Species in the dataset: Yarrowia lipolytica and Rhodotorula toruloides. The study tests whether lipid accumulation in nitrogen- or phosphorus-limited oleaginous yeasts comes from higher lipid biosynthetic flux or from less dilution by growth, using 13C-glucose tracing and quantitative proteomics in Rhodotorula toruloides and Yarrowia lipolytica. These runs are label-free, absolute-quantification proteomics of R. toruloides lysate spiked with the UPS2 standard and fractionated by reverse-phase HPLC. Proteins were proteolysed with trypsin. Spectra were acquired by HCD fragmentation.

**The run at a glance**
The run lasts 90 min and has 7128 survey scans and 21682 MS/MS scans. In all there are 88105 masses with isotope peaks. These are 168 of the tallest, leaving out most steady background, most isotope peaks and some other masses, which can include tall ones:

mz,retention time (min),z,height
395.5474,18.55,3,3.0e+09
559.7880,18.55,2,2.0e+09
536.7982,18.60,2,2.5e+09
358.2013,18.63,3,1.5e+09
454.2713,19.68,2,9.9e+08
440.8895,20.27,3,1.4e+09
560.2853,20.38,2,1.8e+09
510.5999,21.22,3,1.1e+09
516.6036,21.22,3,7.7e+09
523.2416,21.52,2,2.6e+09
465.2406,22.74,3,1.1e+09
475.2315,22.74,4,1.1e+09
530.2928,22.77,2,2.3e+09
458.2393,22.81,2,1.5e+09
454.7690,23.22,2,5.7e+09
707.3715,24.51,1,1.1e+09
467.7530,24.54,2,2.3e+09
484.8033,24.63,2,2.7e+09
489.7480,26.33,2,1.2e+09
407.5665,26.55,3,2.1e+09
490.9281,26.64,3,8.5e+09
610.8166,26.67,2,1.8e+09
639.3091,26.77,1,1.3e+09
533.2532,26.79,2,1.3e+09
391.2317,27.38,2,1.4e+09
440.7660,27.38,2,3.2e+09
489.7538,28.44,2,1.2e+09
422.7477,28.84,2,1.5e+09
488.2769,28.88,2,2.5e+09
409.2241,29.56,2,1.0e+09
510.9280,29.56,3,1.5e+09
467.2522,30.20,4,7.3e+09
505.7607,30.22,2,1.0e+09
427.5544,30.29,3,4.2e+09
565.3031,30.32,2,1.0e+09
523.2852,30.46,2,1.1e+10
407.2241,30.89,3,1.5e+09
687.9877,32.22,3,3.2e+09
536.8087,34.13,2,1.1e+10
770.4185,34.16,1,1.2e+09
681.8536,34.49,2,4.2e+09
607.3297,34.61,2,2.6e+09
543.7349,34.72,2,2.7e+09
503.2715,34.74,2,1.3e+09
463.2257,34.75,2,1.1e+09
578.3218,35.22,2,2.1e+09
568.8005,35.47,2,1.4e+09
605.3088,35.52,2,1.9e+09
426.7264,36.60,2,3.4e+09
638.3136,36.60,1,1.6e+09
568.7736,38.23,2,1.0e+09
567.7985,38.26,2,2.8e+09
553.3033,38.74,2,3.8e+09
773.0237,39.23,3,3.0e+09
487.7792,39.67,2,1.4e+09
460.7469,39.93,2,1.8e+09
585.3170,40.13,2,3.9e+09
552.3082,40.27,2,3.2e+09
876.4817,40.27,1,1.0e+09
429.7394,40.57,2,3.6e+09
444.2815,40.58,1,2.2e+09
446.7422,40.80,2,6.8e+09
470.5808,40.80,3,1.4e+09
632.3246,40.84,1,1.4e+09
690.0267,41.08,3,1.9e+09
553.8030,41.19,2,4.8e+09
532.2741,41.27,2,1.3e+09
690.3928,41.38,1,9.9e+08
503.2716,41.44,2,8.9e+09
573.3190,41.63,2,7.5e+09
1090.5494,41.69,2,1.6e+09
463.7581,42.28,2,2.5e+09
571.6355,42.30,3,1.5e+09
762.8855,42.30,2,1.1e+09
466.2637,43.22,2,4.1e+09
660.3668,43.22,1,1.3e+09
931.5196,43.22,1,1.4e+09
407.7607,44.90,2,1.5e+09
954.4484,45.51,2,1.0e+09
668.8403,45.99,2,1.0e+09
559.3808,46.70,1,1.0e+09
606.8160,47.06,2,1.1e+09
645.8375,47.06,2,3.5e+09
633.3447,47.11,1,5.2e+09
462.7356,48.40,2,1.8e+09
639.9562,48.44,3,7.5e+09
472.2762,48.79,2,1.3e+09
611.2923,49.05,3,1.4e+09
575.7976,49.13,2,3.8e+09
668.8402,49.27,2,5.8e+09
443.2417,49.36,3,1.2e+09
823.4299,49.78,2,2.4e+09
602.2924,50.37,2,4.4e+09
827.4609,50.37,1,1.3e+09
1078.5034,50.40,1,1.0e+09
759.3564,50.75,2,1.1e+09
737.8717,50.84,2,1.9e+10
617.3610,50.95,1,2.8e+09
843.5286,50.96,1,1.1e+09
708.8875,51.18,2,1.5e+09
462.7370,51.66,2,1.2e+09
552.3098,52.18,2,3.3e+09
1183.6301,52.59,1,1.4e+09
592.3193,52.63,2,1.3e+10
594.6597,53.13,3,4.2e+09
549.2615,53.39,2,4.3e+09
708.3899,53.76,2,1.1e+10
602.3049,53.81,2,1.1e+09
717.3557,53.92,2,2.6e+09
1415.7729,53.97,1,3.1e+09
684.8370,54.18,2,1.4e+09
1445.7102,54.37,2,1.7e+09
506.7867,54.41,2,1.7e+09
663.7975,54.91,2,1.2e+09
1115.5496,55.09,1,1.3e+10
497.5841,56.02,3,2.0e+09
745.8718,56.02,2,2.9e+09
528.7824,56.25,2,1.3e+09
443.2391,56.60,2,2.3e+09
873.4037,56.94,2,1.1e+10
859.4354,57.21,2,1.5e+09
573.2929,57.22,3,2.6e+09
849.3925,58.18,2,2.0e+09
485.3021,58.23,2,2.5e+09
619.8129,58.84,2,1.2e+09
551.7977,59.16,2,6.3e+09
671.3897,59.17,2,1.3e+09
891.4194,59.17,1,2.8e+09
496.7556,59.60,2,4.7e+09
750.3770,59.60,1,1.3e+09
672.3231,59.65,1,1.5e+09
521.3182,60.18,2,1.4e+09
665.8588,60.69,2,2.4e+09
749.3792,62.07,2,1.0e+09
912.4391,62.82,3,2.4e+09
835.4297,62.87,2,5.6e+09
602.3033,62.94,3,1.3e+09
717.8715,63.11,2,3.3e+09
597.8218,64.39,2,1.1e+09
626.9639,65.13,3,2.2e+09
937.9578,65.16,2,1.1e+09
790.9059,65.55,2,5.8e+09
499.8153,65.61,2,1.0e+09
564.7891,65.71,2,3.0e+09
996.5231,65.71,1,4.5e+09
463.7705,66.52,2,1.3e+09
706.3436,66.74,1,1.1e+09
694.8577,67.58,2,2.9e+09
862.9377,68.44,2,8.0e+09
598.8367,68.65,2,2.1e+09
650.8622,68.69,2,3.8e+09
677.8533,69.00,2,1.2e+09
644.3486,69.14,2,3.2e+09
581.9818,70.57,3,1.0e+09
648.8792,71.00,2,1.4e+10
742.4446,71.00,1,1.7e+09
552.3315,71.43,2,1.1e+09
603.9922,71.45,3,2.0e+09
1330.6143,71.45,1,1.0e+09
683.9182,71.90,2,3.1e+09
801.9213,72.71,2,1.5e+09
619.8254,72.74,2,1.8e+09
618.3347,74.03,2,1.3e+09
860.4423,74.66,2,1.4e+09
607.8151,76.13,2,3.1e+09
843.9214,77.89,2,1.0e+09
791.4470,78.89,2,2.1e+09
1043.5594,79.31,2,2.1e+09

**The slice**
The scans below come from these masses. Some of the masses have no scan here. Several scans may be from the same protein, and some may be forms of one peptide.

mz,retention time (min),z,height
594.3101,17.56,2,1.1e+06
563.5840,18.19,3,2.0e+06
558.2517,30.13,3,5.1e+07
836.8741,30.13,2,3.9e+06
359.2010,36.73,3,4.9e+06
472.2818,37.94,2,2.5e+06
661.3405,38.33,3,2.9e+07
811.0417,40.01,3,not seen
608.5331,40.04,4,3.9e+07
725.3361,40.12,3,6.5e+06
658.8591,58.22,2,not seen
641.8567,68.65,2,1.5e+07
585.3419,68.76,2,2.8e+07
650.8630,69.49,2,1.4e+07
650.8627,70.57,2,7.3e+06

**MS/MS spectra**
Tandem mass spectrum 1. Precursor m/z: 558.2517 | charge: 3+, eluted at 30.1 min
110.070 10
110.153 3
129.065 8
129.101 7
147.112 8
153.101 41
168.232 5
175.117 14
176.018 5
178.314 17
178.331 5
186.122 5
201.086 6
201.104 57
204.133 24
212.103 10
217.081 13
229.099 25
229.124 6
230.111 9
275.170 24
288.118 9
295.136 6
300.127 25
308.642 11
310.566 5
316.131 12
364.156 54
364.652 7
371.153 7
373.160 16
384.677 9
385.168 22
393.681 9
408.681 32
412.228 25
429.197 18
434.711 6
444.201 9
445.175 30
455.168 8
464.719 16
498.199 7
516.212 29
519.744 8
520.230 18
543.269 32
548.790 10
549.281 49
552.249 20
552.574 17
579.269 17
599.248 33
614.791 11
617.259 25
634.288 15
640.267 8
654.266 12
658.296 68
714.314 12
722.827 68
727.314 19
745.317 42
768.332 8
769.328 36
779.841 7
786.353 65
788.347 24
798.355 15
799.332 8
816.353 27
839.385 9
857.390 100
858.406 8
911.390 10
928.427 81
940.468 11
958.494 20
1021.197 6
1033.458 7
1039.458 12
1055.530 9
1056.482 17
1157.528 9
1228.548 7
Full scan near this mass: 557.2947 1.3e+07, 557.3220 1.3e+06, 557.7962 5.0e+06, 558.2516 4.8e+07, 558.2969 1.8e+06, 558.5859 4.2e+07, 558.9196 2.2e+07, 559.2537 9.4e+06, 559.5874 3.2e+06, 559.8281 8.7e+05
Call: PMSEATQAAQDMHAGK
ID confidence: secure
Peak labels: 857.390 y8 | 928.427 y9 | 658.296 y6 | 722.827 y14(2+) | 786.353 y7 | 201.104 a2 | 745.317 b7 | 769.328 y7-NH3 | 599.248 b6-H2O | 543.269 y5 | 445.175 b4 | 516.212 b5 | 816.353 b8 | 412.228 y4 | 617.259 b6 | 229.099 b2 | 788.347 y15(2+) | 204.133 y2 | 275.170 y3 | 385.168 y7-NH3(2+) | 552.249 precursor-H2O(3+) | 727.314 b7-H2O | 520.230 y10-NH3(2+) | 429.197 y8(2+) | 579.269 y11(2+) | 1056.482 y10 | 552.574 precursor-NH3(3+) | 464.719 y9(2+) | 217.081 internal SE | 316.131 b3 | 714.314 y14-NH3(2+) | 1039.458 y10-NH3 | 614.791 y12(2+) | 212.103 internal TQ-H2O | 110.070 imm(H) | 911.390 y9-NH3 | 1157.528 y11 | 393.681 y7(2+) | 839.385 y8-H2O | 230.111 internal TQ | 384.677 y7-H2O(2+) | 288.118 internal SEA | 455.168 internal DMHA | 129.065 internal AG | 147.112 y1 | 519.744 y10-H2O(2+) | 768.332 y7-H2O | 799.332 b8-NH3 | 498.199 b5-H2O | 779.841 y15-NH3(2+) | 129.101 y1-H2O | 201.086 internal EA | 186.122 y2-H2O

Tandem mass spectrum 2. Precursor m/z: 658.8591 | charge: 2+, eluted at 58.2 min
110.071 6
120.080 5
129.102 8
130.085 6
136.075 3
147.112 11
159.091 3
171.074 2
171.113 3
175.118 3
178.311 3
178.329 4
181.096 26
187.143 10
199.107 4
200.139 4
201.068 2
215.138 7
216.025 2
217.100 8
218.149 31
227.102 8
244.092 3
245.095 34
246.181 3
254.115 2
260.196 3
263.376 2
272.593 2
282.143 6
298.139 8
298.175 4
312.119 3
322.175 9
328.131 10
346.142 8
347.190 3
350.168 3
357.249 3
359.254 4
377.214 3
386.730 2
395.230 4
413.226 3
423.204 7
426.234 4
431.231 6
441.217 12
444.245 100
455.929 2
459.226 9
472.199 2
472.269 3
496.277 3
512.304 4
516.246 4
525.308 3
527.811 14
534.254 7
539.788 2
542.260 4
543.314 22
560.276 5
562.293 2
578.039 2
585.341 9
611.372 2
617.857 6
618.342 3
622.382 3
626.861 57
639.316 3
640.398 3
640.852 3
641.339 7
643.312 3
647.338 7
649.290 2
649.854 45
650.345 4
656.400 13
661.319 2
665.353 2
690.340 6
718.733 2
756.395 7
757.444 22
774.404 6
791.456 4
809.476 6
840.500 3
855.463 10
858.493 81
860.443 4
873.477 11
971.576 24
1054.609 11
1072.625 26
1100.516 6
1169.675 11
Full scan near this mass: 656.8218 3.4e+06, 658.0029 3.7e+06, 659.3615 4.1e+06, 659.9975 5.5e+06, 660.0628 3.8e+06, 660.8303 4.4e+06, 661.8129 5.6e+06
Call: M[+15.9949]PTITTLVPEAK
ID confidence: secure
Peak labels: 444.245 y4 | 858.493 y8 | 626.861 precursor-CH4SO(2+) | 649.854 precursor-H2O(2+) | 245.095 b2 | 218.149 y2 | 1072.625 y10 | 181.096 b2-CH4SO | 971.576 y9 | 543.314 y5 | 757.444 y7 | 527.811 y10-H2O(2+) | 656.400 y6 | 441.217 b4-H2O | 1054.609 y10-H2O | 147.112 y1 | 1169.675 y11 | 873.477 b8 | 328.131 b3-H2O | 855.463 b8-H2O | 187.143 internal TI-CO | 585.341 y11(2+) | 459.226 b4 | 298.139 internal PEA | 346.142 b3 | 129.102 y1-H2O | 227.102 internal PE | 217.100 a2 | 215.138 internal TI | 756.395 b7-H2O | 431.231 a4 | 282.143 b3-CH4SO | 130.085 y1-NH3 | 774.404 b7 | 809.476 b8-CH4SO | 560.276 b5 | 650.345 precursor-NH3(2+) | 426.234 y4-H2O | 199.107 internal PT | 200.139 y2-H2O | 542.260 b5-H2O | 395.230 b4-CH4SO | 643.312 b6-H2O | 496.277 b5-CH4SO | 171.113 internal PT-CO | 525.308 y5-H2O | 347.190 y3 | 661.319 b6

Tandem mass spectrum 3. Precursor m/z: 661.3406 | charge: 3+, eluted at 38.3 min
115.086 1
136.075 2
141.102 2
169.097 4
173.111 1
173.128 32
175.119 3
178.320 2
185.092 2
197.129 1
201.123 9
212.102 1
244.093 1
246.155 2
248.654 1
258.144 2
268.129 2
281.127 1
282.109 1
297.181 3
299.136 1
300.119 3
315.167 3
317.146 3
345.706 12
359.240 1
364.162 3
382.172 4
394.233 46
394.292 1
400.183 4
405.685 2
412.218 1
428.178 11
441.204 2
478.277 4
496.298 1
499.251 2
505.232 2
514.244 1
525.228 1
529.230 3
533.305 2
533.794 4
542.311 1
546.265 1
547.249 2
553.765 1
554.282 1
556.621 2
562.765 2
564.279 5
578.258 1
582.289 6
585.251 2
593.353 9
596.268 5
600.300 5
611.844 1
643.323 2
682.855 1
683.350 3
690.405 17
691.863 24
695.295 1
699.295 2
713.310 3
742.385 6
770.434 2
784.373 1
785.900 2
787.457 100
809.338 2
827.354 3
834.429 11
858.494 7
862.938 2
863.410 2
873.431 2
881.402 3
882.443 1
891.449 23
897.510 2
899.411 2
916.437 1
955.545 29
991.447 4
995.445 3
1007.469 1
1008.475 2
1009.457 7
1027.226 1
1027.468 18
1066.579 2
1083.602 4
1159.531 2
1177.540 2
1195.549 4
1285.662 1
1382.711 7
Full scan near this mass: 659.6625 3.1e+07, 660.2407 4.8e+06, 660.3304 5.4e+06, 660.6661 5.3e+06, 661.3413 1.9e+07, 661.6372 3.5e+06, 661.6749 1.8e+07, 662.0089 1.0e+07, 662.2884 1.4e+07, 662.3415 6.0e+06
Call: SLGGPSTPSDQPAPPPHIAR
ID confidence: secure
Peak labels: 787.457 y7 | 394.233 y7(2+) | 173.128 a2 | 955.545 y9 | 691.863 y13(2+) | 891.449 y18(2+) | 1027.468 b11 | 690.405 y6 | 345.706 y6(2+) | 428.178 internal PSDQ | 834.429 y16(2+) | 593.353 y5 | 201.123 b2 | 1382.711 y13 | 1009.457 b11-H2O | 858.494 y8 | 582.289 b7-H2O | 742.385 y14(2+) | 600.300 b7 | 596.268 internal PSDQPA | 533.794 y10-NH3(2+) | 478.277 y9(2+) | 1195.549 b13 | 1083.602 y10 | 169.097 internal PA | 315.167 b4 | 683.350 y13-NH3(2+) | 300.119 internal PSD | 297.181 y5(2+) | 881.402 b10-H2O | 175.119 y1 | 258.144 b3 | 862.938 y17(2+) | 899.411 b10 | 770.434 y7-NH3 | 585.251 internal PSTPSD | 185.092 internal PS | 141.102 internal PA-CO | 1177.540 b13-H2O | 1066.579 y10-NH3 | 785.900 y15(2+) | 246.155 y2 | 499.251 b6 | 212.102 internal GGP | 882.443 y18-H2O(2+) | 412.218 b5 | 244.093 internal DQ | 496.298 y4 | 1285.662 y12 | 542.311 y10(2+) | 359.240 y3 | 248.654 y4(2+) | 282.109 internal PSD-H2O | 682.855 y13-H2O(2+) | 299.136 internal GGPS | 525.228 internal PSDQP

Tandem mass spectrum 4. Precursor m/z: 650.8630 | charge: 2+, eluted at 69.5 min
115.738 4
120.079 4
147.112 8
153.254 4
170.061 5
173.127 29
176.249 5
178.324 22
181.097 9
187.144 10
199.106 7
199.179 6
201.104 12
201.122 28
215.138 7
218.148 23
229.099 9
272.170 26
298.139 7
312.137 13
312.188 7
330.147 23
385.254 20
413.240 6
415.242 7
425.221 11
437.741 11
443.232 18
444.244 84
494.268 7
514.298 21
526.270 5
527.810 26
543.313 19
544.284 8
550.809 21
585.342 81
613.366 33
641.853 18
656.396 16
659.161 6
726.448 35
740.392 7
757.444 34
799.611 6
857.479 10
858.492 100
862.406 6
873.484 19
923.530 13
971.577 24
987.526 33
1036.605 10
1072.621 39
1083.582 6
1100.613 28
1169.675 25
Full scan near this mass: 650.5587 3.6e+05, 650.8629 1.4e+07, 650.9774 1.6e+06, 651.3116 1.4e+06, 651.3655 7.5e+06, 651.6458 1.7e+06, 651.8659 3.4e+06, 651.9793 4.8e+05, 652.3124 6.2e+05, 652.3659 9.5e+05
Compared with scan 2, the neutral mass is about 15.99 Da lighter. Shared peaks include scan 2's y5, y6, y7, y8, y9, y10, y11 and y11(2+). Shifted by that mass: that scan's b2 to 229.099, b3 to 330.147, b4 to 443.232, b5 to 544.284, b8 to 857.479.
Call: MPTITTLVPEAK
ID confidence: secure
Peak labels: 858.492 y8 | 444.244 y4 | 585.342 y11(2+) | 1072.621 y10 | 757.444 y7 | 201.122 y2-NH3 | 527.810 y10-H2O(2+) | 1169.675 y11 | 971.577 y9 | 218.148 y2 | 330.147 b3 | 543.313 y5 | 641.853 precursor-H2O(2+) | 443.232 b4 | 656.396 y6 | 312.137 b3-H2O | 201.104 a2 | 425.221 b4-H2O | 857.479 b8 | 187.144 internal TI-CO | 181.097 internal PT-H2O | 229.099 b2 | 544.284 b5 | 147.112 y1 | 199.106 internal PT | 312.188 internal PTI | 298.139 internal PEA | 215.138 internal TI | 413.240 internal PTIT | 1083.582 b10 | 526.270 b5-H2O

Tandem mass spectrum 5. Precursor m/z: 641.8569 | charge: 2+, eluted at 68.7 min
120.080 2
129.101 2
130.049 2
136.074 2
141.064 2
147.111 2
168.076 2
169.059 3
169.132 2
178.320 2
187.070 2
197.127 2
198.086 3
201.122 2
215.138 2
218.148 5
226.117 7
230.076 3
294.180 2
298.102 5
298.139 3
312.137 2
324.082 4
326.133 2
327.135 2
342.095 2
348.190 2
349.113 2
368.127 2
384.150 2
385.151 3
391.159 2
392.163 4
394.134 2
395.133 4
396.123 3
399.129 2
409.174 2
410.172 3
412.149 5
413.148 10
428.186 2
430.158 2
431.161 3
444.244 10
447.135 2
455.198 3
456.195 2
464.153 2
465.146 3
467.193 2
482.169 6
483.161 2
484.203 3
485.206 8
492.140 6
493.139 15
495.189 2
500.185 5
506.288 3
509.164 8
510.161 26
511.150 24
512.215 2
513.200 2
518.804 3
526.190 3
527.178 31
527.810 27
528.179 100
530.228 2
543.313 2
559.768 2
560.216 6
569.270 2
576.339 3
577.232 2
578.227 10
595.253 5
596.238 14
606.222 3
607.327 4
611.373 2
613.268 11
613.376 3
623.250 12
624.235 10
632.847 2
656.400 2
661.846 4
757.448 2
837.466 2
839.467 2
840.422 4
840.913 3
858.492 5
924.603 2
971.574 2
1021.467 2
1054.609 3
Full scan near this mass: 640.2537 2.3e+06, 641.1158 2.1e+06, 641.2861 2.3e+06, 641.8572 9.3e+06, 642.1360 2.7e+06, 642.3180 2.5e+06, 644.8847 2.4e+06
Call: MPT[-18.0106]ITTLVPEAK
ID confidence: uncertain
Peak labels: 527.810 y10(2+) | 444.244 y4 | 858.492 y8 | 218.148 y2 | 576.339 y11(2+) | 518.804 y10-H2O(2+) | 1054.609 y10 | 632.847 precursor-H2O(2+) | 839.467 b8 | 129.101 y1-H2O | 147.111 y1 | 201.122 y2-NH3 | 312.137 b3 | 757.448 y7 | 971.574 y9 | 656.400 y6 | 543.313 y5

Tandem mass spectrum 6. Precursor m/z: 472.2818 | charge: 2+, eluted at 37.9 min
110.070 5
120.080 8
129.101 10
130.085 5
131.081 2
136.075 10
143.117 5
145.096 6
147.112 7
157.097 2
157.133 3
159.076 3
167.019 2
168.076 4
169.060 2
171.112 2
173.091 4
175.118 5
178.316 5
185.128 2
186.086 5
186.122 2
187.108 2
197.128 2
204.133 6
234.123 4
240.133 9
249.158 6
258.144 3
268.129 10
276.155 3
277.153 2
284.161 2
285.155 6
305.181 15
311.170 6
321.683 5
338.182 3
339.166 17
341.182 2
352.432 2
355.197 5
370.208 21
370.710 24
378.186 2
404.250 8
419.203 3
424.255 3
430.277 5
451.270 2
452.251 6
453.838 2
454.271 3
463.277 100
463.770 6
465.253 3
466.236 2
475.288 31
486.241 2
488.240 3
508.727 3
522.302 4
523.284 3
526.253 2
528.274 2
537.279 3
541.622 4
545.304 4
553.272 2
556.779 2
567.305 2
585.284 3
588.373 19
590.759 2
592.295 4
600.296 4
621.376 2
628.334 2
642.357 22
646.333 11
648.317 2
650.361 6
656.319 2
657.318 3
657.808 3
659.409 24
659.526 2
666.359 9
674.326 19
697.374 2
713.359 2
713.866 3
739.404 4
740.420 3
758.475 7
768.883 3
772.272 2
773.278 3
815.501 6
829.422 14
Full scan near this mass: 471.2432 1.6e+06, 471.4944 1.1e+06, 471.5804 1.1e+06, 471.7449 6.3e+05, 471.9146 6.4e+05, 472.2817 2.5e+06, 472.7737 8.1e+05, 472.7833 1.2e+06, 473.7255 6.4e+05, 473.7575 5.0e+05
Call: QGVALAVTGK
ID confidence: secure
Peak labels: 463.277 precursor-H2O(2+) | 475.288 y5 | 659.409 y7 | 588.373 y6 | 339.166 b4-NH3 | 305.181 y3 | 268.129 b3-NH3 | 129.101 y1-H2O | 240.133 internal VTG-H2O | 404.250 y4 | 147.112 y1 | 758.475 y8 | 452.251 b5-NH3 | 463.770 precursor-NH3(2+) | 204.133 y2 | 815.501 y9 | 285.155 b3 | 186.086 b2 | 143.117 internal VA-CO | 130.085 y1-NH3 | 522.302 b6-H2O | 168.076 b2-H2O | 157.133 internal AL-CO | 258.144 internal VTG | 523.284 b6-NH3 | 338.182 b4-H2O | 159.076 internal TG | 740.420 b8 | 621.376 b7-H2O | 185.128 internal AL | 157.097 internal GV | 451.270 b5-H2O | 169.060 b2-NH3 | 187.108 y2-NH3 | 131.081 internal TG-CO | 171.112 internal VA | 186.122 y2-H2O

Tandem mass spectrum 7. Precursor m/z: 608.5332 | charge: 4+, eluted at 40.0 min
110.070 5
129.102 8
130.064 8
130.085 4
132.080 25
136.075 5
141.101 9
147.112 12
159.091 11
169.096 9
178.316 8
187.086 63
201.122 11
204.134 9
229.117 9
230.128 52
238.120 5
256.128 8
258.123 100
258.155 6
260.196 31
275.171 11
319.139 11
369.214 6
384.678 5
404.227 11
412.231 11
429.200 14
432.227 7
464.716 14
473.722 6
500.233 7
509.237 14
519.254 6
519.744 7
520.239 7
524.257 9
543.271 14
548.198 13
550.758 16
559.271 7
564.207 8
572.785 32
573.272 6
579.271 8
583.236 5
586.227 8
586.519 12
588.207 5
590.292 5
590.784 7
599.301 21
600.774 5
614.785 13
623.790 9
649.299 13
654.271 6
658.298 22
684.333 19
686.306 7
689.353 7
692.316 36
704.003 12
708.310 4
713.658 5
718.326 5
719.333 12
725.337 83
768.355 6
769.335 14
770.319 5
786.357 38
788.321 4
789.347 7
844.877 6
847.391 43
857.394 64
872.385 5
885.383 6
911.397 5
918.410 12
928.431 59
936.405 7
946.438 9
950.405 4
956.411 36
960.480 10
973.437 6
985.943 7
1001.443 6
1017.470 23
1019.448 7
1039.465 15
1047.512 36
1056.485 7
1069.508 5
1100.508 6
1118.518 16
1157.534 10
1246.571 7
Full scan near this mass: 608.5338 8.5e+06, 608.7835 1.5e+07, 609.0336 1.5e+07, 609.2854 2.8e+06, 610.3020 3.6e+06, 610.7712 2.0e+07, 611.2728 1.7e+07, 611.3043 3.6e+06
Relative to scan 1, the neutral mass is about 758.37 Da heavier. The peaks in common include scan 1's y8, y8(2+), y9, y9(2+), y10, y11, y11(2+) and y12(2+).
Call: AWVETRPM[+15.9949]SEATQAAQDMHAGK
ID confidence: secure
Peak labels: 258.123 b2 | 725.337 y20(3+) | 857.394 y8 | 928.431 y9 | 230.128 a2 | 786.357 y7 | 692.316 y19(3+) | 658.298 y6 | 1039.465 y10-NH3 | 429.200 y8(2+) | 769.335 y7-NH3 | 464.716 y9(2+) | 543.271 y5 | 614.785 y12(2+) | 649.299 y18(3+) | 147.112 y1 | 159.091 imm(W) | 201.122 internal VE-CO | 275.171 y3 | 412.231 y4 | 1157.534 y11 | 229.117 internal VE | 204.134 y2 | 579.271 y11(2+) | 129.102 y1-H2O | 520.239 y10-NH3(2+) | 519.744 y10-H2O(2+) | 1056.485 y10 | 936.405 b17-NH3(2+) | 844.877 y16(2+) | 973.437 y18(2+) | 258.155 internal TR | 768.355 y7-H2O | 1001.443 b18-H2O(2+) | 110.070 imm(H) | 911.397 y9-NH3 | 384.678 y7-H2O(2+) | 130.085 y1-NH3

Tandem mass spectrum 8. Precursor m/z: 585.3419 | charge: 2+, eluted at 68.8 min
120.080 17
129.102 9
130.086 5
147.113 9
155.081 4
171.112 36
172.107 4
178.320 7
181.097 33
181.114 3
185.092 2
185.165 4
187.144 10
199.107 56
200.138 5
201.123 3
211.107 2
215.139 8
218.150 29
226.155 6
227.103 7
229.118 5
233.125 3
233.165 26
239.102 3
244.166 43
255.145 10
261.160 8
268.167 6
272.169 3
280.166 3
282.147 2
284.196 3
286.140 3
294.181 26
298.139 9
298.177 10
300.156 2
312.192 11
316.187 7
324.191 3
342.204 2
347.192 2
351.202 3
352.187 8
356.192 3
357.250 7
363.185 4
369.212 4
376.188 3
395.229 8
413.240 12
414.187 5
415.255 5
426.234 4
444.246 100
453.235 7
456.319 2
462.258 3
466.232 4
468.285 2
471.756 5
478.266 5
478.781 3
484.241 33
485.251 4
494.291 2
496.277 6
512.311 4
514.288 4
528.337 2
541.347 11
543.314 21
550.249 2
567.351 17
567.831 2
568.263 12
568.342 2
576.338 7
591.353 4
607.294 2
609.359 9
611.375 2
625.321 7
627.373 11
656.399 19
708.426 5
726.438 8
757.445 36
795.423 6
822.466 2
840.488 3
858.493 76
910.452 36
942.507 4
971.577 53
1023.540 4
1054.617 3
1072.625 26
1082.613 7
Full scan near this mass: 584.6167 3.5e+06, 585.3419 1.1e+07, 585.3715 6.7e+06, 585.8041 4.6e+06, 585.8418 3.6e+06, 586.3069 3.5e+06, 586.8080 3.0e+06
Relative to scan 4, this peptide measures about 131.04 Da lighter. Recurring here: scan 4's y2, y4, y5, y6, y7, y8, y9 and y10. Moved by the same mass: scan 4's b3 to 199.107 (b2 here), b4 to 312.192 (b3 here), b5 to 413.240 (b4 here), b8 to 726.438 (b7 here).
Call: PTITTLVPEAK
ID confidence: secure
Peak labels: 444.246 y4 | 858.493 y8 | 199.107 b2 | 971.577 y9 | 171.112 a2 | 757.445 y7 | 181.097 b2-H2O | 218.150 y2 | 294.181 b3-H2O | 1072.625 y10 | 543.314 y5 | 656.399 y6 | 413.240 b4 | 627.373 b6 | 312.192 b3 | 187.144 internal TI-CO | 298.177 internal TIT-H2O | 147.113 y1 | 609.359 b6-H2O | 298.139 internal PEA | 129.102 y1-H2O | 395.229 b4-H2O | 215.139 internal TI | 726.438 b7 | 316.187 internal TIT | 227.103 internal PE | 576.338 precursor-H2O(2+) | 496.277 b5-H2O | 415.255 internal TTLV | 708.426 b7-H2O | 130.086 y1-NH3 | 200.138 y2-H2O | 514.288 b5 | 426.234 y4-H2O | 840.488 y8-H2O | 201.123 y2-NH3 | 1054.617 y10-H2O | 284.196 a3 | 347.192 y3

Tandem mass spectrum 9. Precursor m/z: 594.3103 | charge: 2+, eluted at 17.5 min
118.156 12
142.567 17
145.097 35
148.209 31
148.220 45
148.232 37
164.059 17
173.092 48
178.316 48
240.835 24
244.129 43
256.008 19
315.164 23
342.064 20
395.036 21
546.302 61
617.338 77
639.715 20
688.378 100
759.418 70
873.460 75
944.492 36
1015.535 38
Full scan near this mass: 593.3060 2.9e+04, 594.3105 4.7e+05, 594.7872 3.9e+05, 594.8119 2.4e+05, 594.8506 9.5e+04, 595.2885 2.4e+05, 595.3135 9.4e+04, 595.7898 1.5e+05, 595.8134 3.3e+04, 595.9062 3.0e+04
Call: TAAANAAAGTAAAR
ID confidence: secure
Peak labels: 688.378 y8 | 617.338 y7 | 873.460 y10 | 759.418 y9 | 546.302 y6 | 173.092 b2 | 244.129 b3 | 1015.535 y12 | 944.492 y11 | 145.097 a2 | 315.164 b4

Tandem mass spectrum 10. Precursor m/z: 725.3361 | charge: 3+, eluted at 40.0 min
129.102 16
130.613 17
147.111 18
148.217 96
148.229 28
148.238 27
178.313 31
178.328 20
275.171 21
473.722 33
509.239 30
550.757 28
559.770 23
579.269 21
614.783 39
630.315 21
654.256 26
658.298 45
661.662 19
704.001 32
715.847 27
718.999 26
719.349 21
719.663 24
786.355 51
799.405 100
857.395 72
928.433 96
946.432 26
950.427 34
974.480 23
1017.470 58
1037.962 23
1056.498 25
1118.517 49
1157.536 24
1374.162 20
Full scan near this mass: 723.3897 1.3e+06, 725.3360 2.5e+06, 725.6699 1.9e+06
Relative to scan 7, the neutral mass is about 257.12 Da lighter. Shared peaks include scan 7's y6, y7, y8, y9, y10, y11, y11(2+) and y12(2+).
Call: VETRPM[+15.9949]SEATQAAQDMHAGK
ID confidence: probable
Peak labels: 928.433 y9 | 857.395 y8 | 1017.470 b9 | 786.355 y7 | 1118.517 b10 | 658.298 y6 | 614.783 y12(2+) | 950.427 b17(2+) | 473.722 b8(2+) | 704.001 precursor-CH4SO(3+) | 509.239 b9(2+) | 550.757 b10-H2O(2+) | 946.432 b8 | 1056.498 y10 | 1157.536 y11 | 719.663 precursor-NH3(3+) | 559.770 b10(2+) | 1037.962 y19(2+) | 579.269 y11(2+) | 275.171 y3 | 147.111 y1 | 129.102 y1-H2O

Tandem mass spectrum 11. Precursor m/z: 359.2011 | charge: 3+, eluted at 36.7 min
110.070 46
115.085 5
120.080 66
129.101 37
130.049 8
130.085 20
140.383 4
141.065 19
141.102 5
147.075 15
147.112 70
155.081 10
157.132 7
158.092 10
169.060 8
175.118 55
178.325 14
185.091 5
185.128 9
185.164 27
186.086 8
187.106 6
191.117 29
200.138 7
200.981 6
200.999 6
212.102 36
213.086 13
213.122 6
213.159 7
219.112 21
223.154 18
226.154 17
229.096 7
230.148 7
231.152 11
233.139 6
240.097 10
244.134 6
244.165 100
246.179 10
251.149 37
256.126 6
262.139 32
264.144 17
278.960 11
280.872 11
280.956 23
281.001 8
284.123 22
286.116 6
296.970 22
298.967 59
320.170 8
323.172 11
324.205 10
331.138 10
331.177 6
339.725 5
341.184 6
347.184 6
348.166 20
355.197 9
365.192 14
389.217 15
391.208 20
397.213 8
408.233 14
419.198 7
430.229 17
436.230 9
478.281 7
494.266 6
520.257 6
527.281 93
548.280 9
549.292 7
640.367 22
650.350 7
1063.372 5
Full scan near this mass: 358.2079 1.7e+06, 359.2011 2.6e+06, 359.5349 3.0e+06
Call: ANLHIPGEPK
ID confidence: secure
Peak labels: 244.165 y2 | 527.281 y5 | 147.112 y1 | 110.070 imm(H) | 129.101 y1-H2O | 284.123 internal PGE | 640.367 y6 | 130.085 y1-NH3 | 226.154 y2-H2O | 264.144 y5(2+) | 430.229 y4 | 389.217 y7(2+) | 365.192 internal NLH | 408.233 a4 | 158.092 a2 | 355.197 y3-H2O | 436.230 b4 | 186.086 b2 | 169.060 b2-NH3 | 419.198 b4-NH3 | 187.106 y3(2+) | 494.266 y9-NH3(2+)

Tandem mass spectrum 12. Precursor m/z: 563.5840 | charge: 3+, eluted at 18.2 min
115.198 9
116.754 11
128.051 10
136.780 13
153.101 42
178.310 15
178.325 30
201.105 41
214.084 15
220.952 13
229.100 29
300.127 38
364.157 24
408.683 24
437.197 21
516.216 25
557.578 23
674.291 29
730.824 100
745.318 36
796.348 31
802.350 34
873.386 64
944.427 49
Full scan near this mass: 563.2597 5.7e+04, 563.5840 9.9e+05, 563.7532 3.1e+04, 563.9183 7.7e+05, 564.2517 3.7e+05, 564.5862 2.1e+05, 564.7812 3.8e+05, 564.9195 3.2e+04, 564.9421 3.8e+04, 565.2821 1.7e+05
Relative to scan 1, this peptide measures about 16.00 Da heavier. Recurring here: that scan's b2, b5 and b7. Moved by the same mass, divided by the ion's charge: that scan's y6 to 674.291, y7 to 802.350, y8 to 873.386, y8(2+) to 437.197, y9 to 944.427.
Call: PMSEATQAAQDM[+15.9949]HAGK
ID confidence: favoured
Could also be: PMSEATQAAQDMH[+15.9949]AGK, outside chance
Peak labels under the best match: 730.824 y14(2+) | 873.386 y8 | 944.427 y9 | 201.105 a2 | 745.318 b7 | 802.350 y7 | 796.348 y15(2+) | 229.100 b2 | 674.291 y6 | 516.216 b5 | 557.578 precursor-H2O(3+) | 437.197 y8(2+)

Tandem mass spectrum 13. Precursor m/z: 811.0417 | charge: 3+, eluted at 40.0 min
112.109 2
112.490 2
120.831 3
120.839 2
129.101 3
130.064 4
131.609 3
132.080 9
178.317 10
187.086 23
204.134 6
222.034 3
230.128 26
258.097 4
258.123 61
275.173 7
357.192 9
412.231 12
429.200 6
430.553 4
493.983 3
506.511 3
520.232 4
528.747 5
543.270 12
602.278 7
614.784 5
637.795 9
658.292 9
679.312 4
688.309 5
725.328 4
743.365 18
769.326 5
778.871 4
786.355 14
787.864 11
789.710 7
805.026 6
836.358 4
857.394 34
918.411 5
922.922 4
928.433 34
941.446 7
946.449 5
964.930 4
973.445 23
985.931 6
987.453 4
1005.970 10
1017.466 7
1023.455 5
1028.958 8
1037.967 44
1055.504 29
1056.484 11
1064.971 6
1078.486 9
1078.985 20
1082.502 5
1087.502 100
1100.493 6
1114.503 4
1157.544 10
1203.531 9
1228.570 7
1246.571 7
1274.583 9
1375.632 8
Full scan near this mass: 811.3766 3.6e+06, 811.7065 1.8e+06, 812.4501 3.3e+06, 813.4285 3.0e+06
Same neutral mass as scan 7, at another charge and at about the same time. Recurring here: scan 7's y7, y8, y8(2+), y9, y10, y11, y12(2+) and y18(2+).
Call: AWVETRPM[+15.9949]SEATQAAQDMHAGK
ID confidence: secure
Peak labels: 1087.502 y20(2+) | 258.123 b2 | 1037.967 y19(2+) | 928.433 y9 | 857.394 y8 | 1055.504 y20-CH4SO(2+) | 230.128 a2 | 973.445 y18(2+) | 1078.985 b19(2+) | 786.355 y7 | 412.231 y4 | 543.270 y5 | 1056.484 y10 | 787.864 b14(2+) | 1157.544 y11 | 1005.970 y19-CH4SO(2+) | 1274.583 b11 | 1203.531 b10 | 637.795 b11(2+) | 658.292 y6 | 1078.486 y20-H2O(2+) | 357.192 b3 | 1028.958 y19-H2O(2+) | 1375.632 b12 | 789.710 precursor-CH4SO(3+) | 275.173 y3 | 1228.570 y12 | 941.446 y18-CH4SO(2+) | 602.278 b10(2+) | 204.134 y2 | 429.200 y8(2+) | 528.747 y10(2+) | 688.309 b12(2+) | 614.784 y12(2+) | 769.326 y7-NH3 | 679.312 y13(2+) | 964.930 y18-NH3(2+) | 778.871 b14-H2O(2+) | 922.922 y17(2+) | 1114.503 b20(2+) | 836.358 y16-NH3(2+) | 520.232 y10-NH3(2+) | 129.101 y1-H2O

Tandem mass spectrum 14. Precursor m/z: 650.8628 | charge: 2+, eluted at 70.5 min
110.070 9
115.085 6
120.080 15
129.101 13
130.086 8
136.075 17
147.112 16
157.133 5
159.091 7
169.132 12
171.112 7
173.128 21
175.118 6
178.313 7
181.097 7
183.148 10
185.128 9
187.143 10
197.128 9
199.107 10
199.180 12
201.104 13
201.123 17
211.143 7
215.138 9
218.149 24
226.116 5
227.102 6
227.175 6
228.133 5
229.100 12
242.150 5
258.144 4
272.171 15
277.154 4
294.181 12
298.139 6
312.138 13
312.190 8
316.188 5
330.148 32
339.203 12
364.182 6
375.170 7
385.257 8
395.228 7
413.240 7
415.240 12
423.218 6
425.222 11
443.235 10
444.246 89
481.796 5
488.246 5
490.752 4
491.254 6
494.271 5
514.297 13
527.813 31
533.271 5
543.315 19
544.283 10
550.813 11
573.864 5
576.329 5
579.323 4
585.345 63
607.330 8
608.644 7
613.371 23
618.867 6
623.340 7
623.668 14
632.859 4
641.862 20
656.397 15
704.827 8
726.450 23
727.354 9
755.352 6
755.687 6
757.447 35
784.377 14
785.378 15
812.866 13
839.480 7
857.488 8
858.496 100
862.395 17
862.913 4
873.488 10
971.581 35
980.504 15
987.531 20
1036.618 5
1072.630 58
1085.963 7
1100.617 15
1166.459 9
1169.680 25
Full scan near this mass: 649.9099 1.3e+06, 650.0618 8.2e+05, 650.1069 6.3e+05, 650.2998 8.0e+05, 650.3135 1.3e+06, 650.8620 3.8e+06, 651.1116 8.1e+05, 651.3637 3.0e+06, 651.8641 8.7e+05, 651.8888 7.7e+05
Same precursor as scan 4. The peaks in common include that scan's y5, y6, y7, y8, y9, y10, y11 and y11(2+).
Call: MPTITTLVPEAK
ID confidence: secure
Peak labels: 858.496 y8 | 444.246 y4 | 585.345 y11(2+) | 1072.630 y10 | 757.447 y7 | 971.581 y9 | 330.148 b3 | 527.813 y10-H2O(2+) | 1169.680 y11 | 218.149 y2 | 641.862 precursor-H2O(2+) | 543.315 y5 | 201.123 y2-NH3 | 147.112 y1 | 656.397 y6 | 129.101 y1-H2O | 201.104 a2 | 312.138 b3-H2O | 229.100 b2 | 415.240 a4 | 294.181 internal PTI-H2O | 169.132 internal VP-CO | 425.222 b4-H2O | 544.283 b5 | 443.235 b4 | 187.143 internal TI-CO | 199.107 internal PT | 215.138 internal TI | 197.128 internal VP | 312.190 internal PTI | 130.086 y1-NH3 | 857.488 b8 | 181.097 internal PT-H2O | 839.480 b8-H2O | 171.112 internal PT-CO | 413.240 internal PTIT | 298.139 internal PEA | 227.102 internal PE | 576.329 y11-H2O(2+) | 316.188 internal TIT

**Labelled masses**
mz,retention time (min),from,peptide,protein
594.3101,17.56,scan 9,TAAANAAAGTAAAR,G2/mitotic-specific cyclin CYB1 (A0A2T0A219)
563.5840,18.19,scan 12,PMSEATQAAQDM[+15.9949]HAGK (site uncertain),BY PROTMAP: gi|342320884|gb|EGU12822.1| NADP-dependent alcohol dehydrogenase [Rhodotorula glutinis ATCC 204091] (A0A0K3CCX8)
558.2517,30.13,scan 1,PMSEATQAAQDMHAGK,BY PROTMAP: gi|342320884|gb|EGU12822.1| NADP-dependent alcohol dehydrogenase [Rhodotorula glutinis ATCC 204091] (A0A0K3CCX8)
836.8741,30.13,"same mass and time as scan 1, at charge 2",PMSEATQAAQDMHAGK,BY PROTMAP: gi|342320884|gb|EGU12822.1| NADP-dependent alcohol dehydrogenase [Rhodotorula glutinis ATCC 204091] (A0A0K3CCX8)
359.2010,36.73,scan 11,ANLHIPGEPK,BY PROTMAP: gi|342320884|gb|EGU12822.1| NADP-dependent alcohol dehydrogenase [Rhodotorula glutinis ATCC 204091] (A0A0K3CCX8)
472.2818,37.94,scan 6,QGVALAVTGK,G2/mitotic-specific cyclin CYB1 (A0A2T0A219)
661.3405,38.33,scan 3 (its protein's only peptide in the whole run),SLGGPSTPSDQPAPPPHIAR,BY PROTMAP: gi|472588366|gb|EMS25838.1| ABC transporter [Rhodosporidium toruloides NP11] gi|647396157|emb|CDR38180.1| RHTO0S03e05226g1_1 [Rhodosporidium toruloides] (A0A0K3CCD0) (rests on one peptide)
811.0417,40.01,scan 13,AWVETRPM[+15.9949]SEATQAAQDMHAGK,BY PROTMAP: gi|342320884|gb|EGU12822.1| NADP-dependent alcohol dehydrogenase [Rhodotorula glutinis ATCC 204091] (A0A0K3CCX8)
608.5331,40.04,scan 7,AWVETRPM[+15.9949]SEATQAAQDMHAGK,BY PROTMAP: gi|342320884|gb|EGU12822.1| NADP-dependent alcohol dehydrogenase [Rhodotorula glutinis ATCC 204091] (A0A0K3CCX8)
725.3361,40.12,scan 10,VETRPM[+15.9949]SEATQAAQDMHAGK,BY PROTMAP: gi|342320884|gb|EGU12822.1| NADP-dependent alcohol dehydrogenase [Rhodotorula glutinis ATCC 204091] (A0A0K3CCX8)
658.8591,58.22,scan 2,M[+15.9949]PTITTLVPEAK,BY PROTMAP: gi|342320884|gb|EGU12822.1| NADP-dependent alcohol dehydrogenase [Rhodotorula glutinis ATCC 204091] (A0A0K3CCX8)
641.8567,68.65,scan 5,MPT[-18.0106]ITTLVPEAK (only a guess),"BY PROTMAP: gi|342320884|gb|EGU12822.1| NADP-dependent alcohol dehydrogenase [Rhodotorula glutinis ATCC 204091] (A0A0K3CCX8), if the peptide is right"
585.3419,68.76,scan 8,PTITTLVPEAK,BY PROTMAP: gi|342320884|gb|EGU12822.1| NADP-dependent alcohol dehydrogenase [Rhodotorula glutinis ATCC 204091] (A0A0K3CCX8)
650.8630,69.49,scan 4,MPTITTLVPEAK,BY PROTMAP: gi|342320884|gb|EGU12822.1| NADP-dependent alcohol dehydrogenase [Rhodotorula glutinis ATCC 204091] (A0A0K3CCX8)
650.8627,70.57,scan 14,MPTITTLVPEAK,BY PROTMAP: gi|342320884|gb|EGU12822.1| NADP-dependent alcohol dehydrogenase [Rhodotorula glutinis ATCC 204091] (A0A0K3CCX8)

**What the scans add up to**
- Scans 1, 2, 4, 7, 8, 10, 11, 12, 13 and 14: 6 peptides of BY PROTMAP: gi|342320884|gb|EGU12822.1| NADP-dependent alcohol dehydrogenase [Rhodotorula glutinis ATCC 204091] (FGENESH: predicted gene_5.169, A0A0K3CCX8). These scans cover residues 134-145, 205-214 and 560-581 of its 590 residues. Scan 5 may belong here too.
- Scans 6 and 9: 2 peptides of G2/mitotic-specific cyclin CYB1 (AAT19DRAFT_9372, A0A2T0A219). These scans cover residues 43-52 and 79-92 of its 720 residues.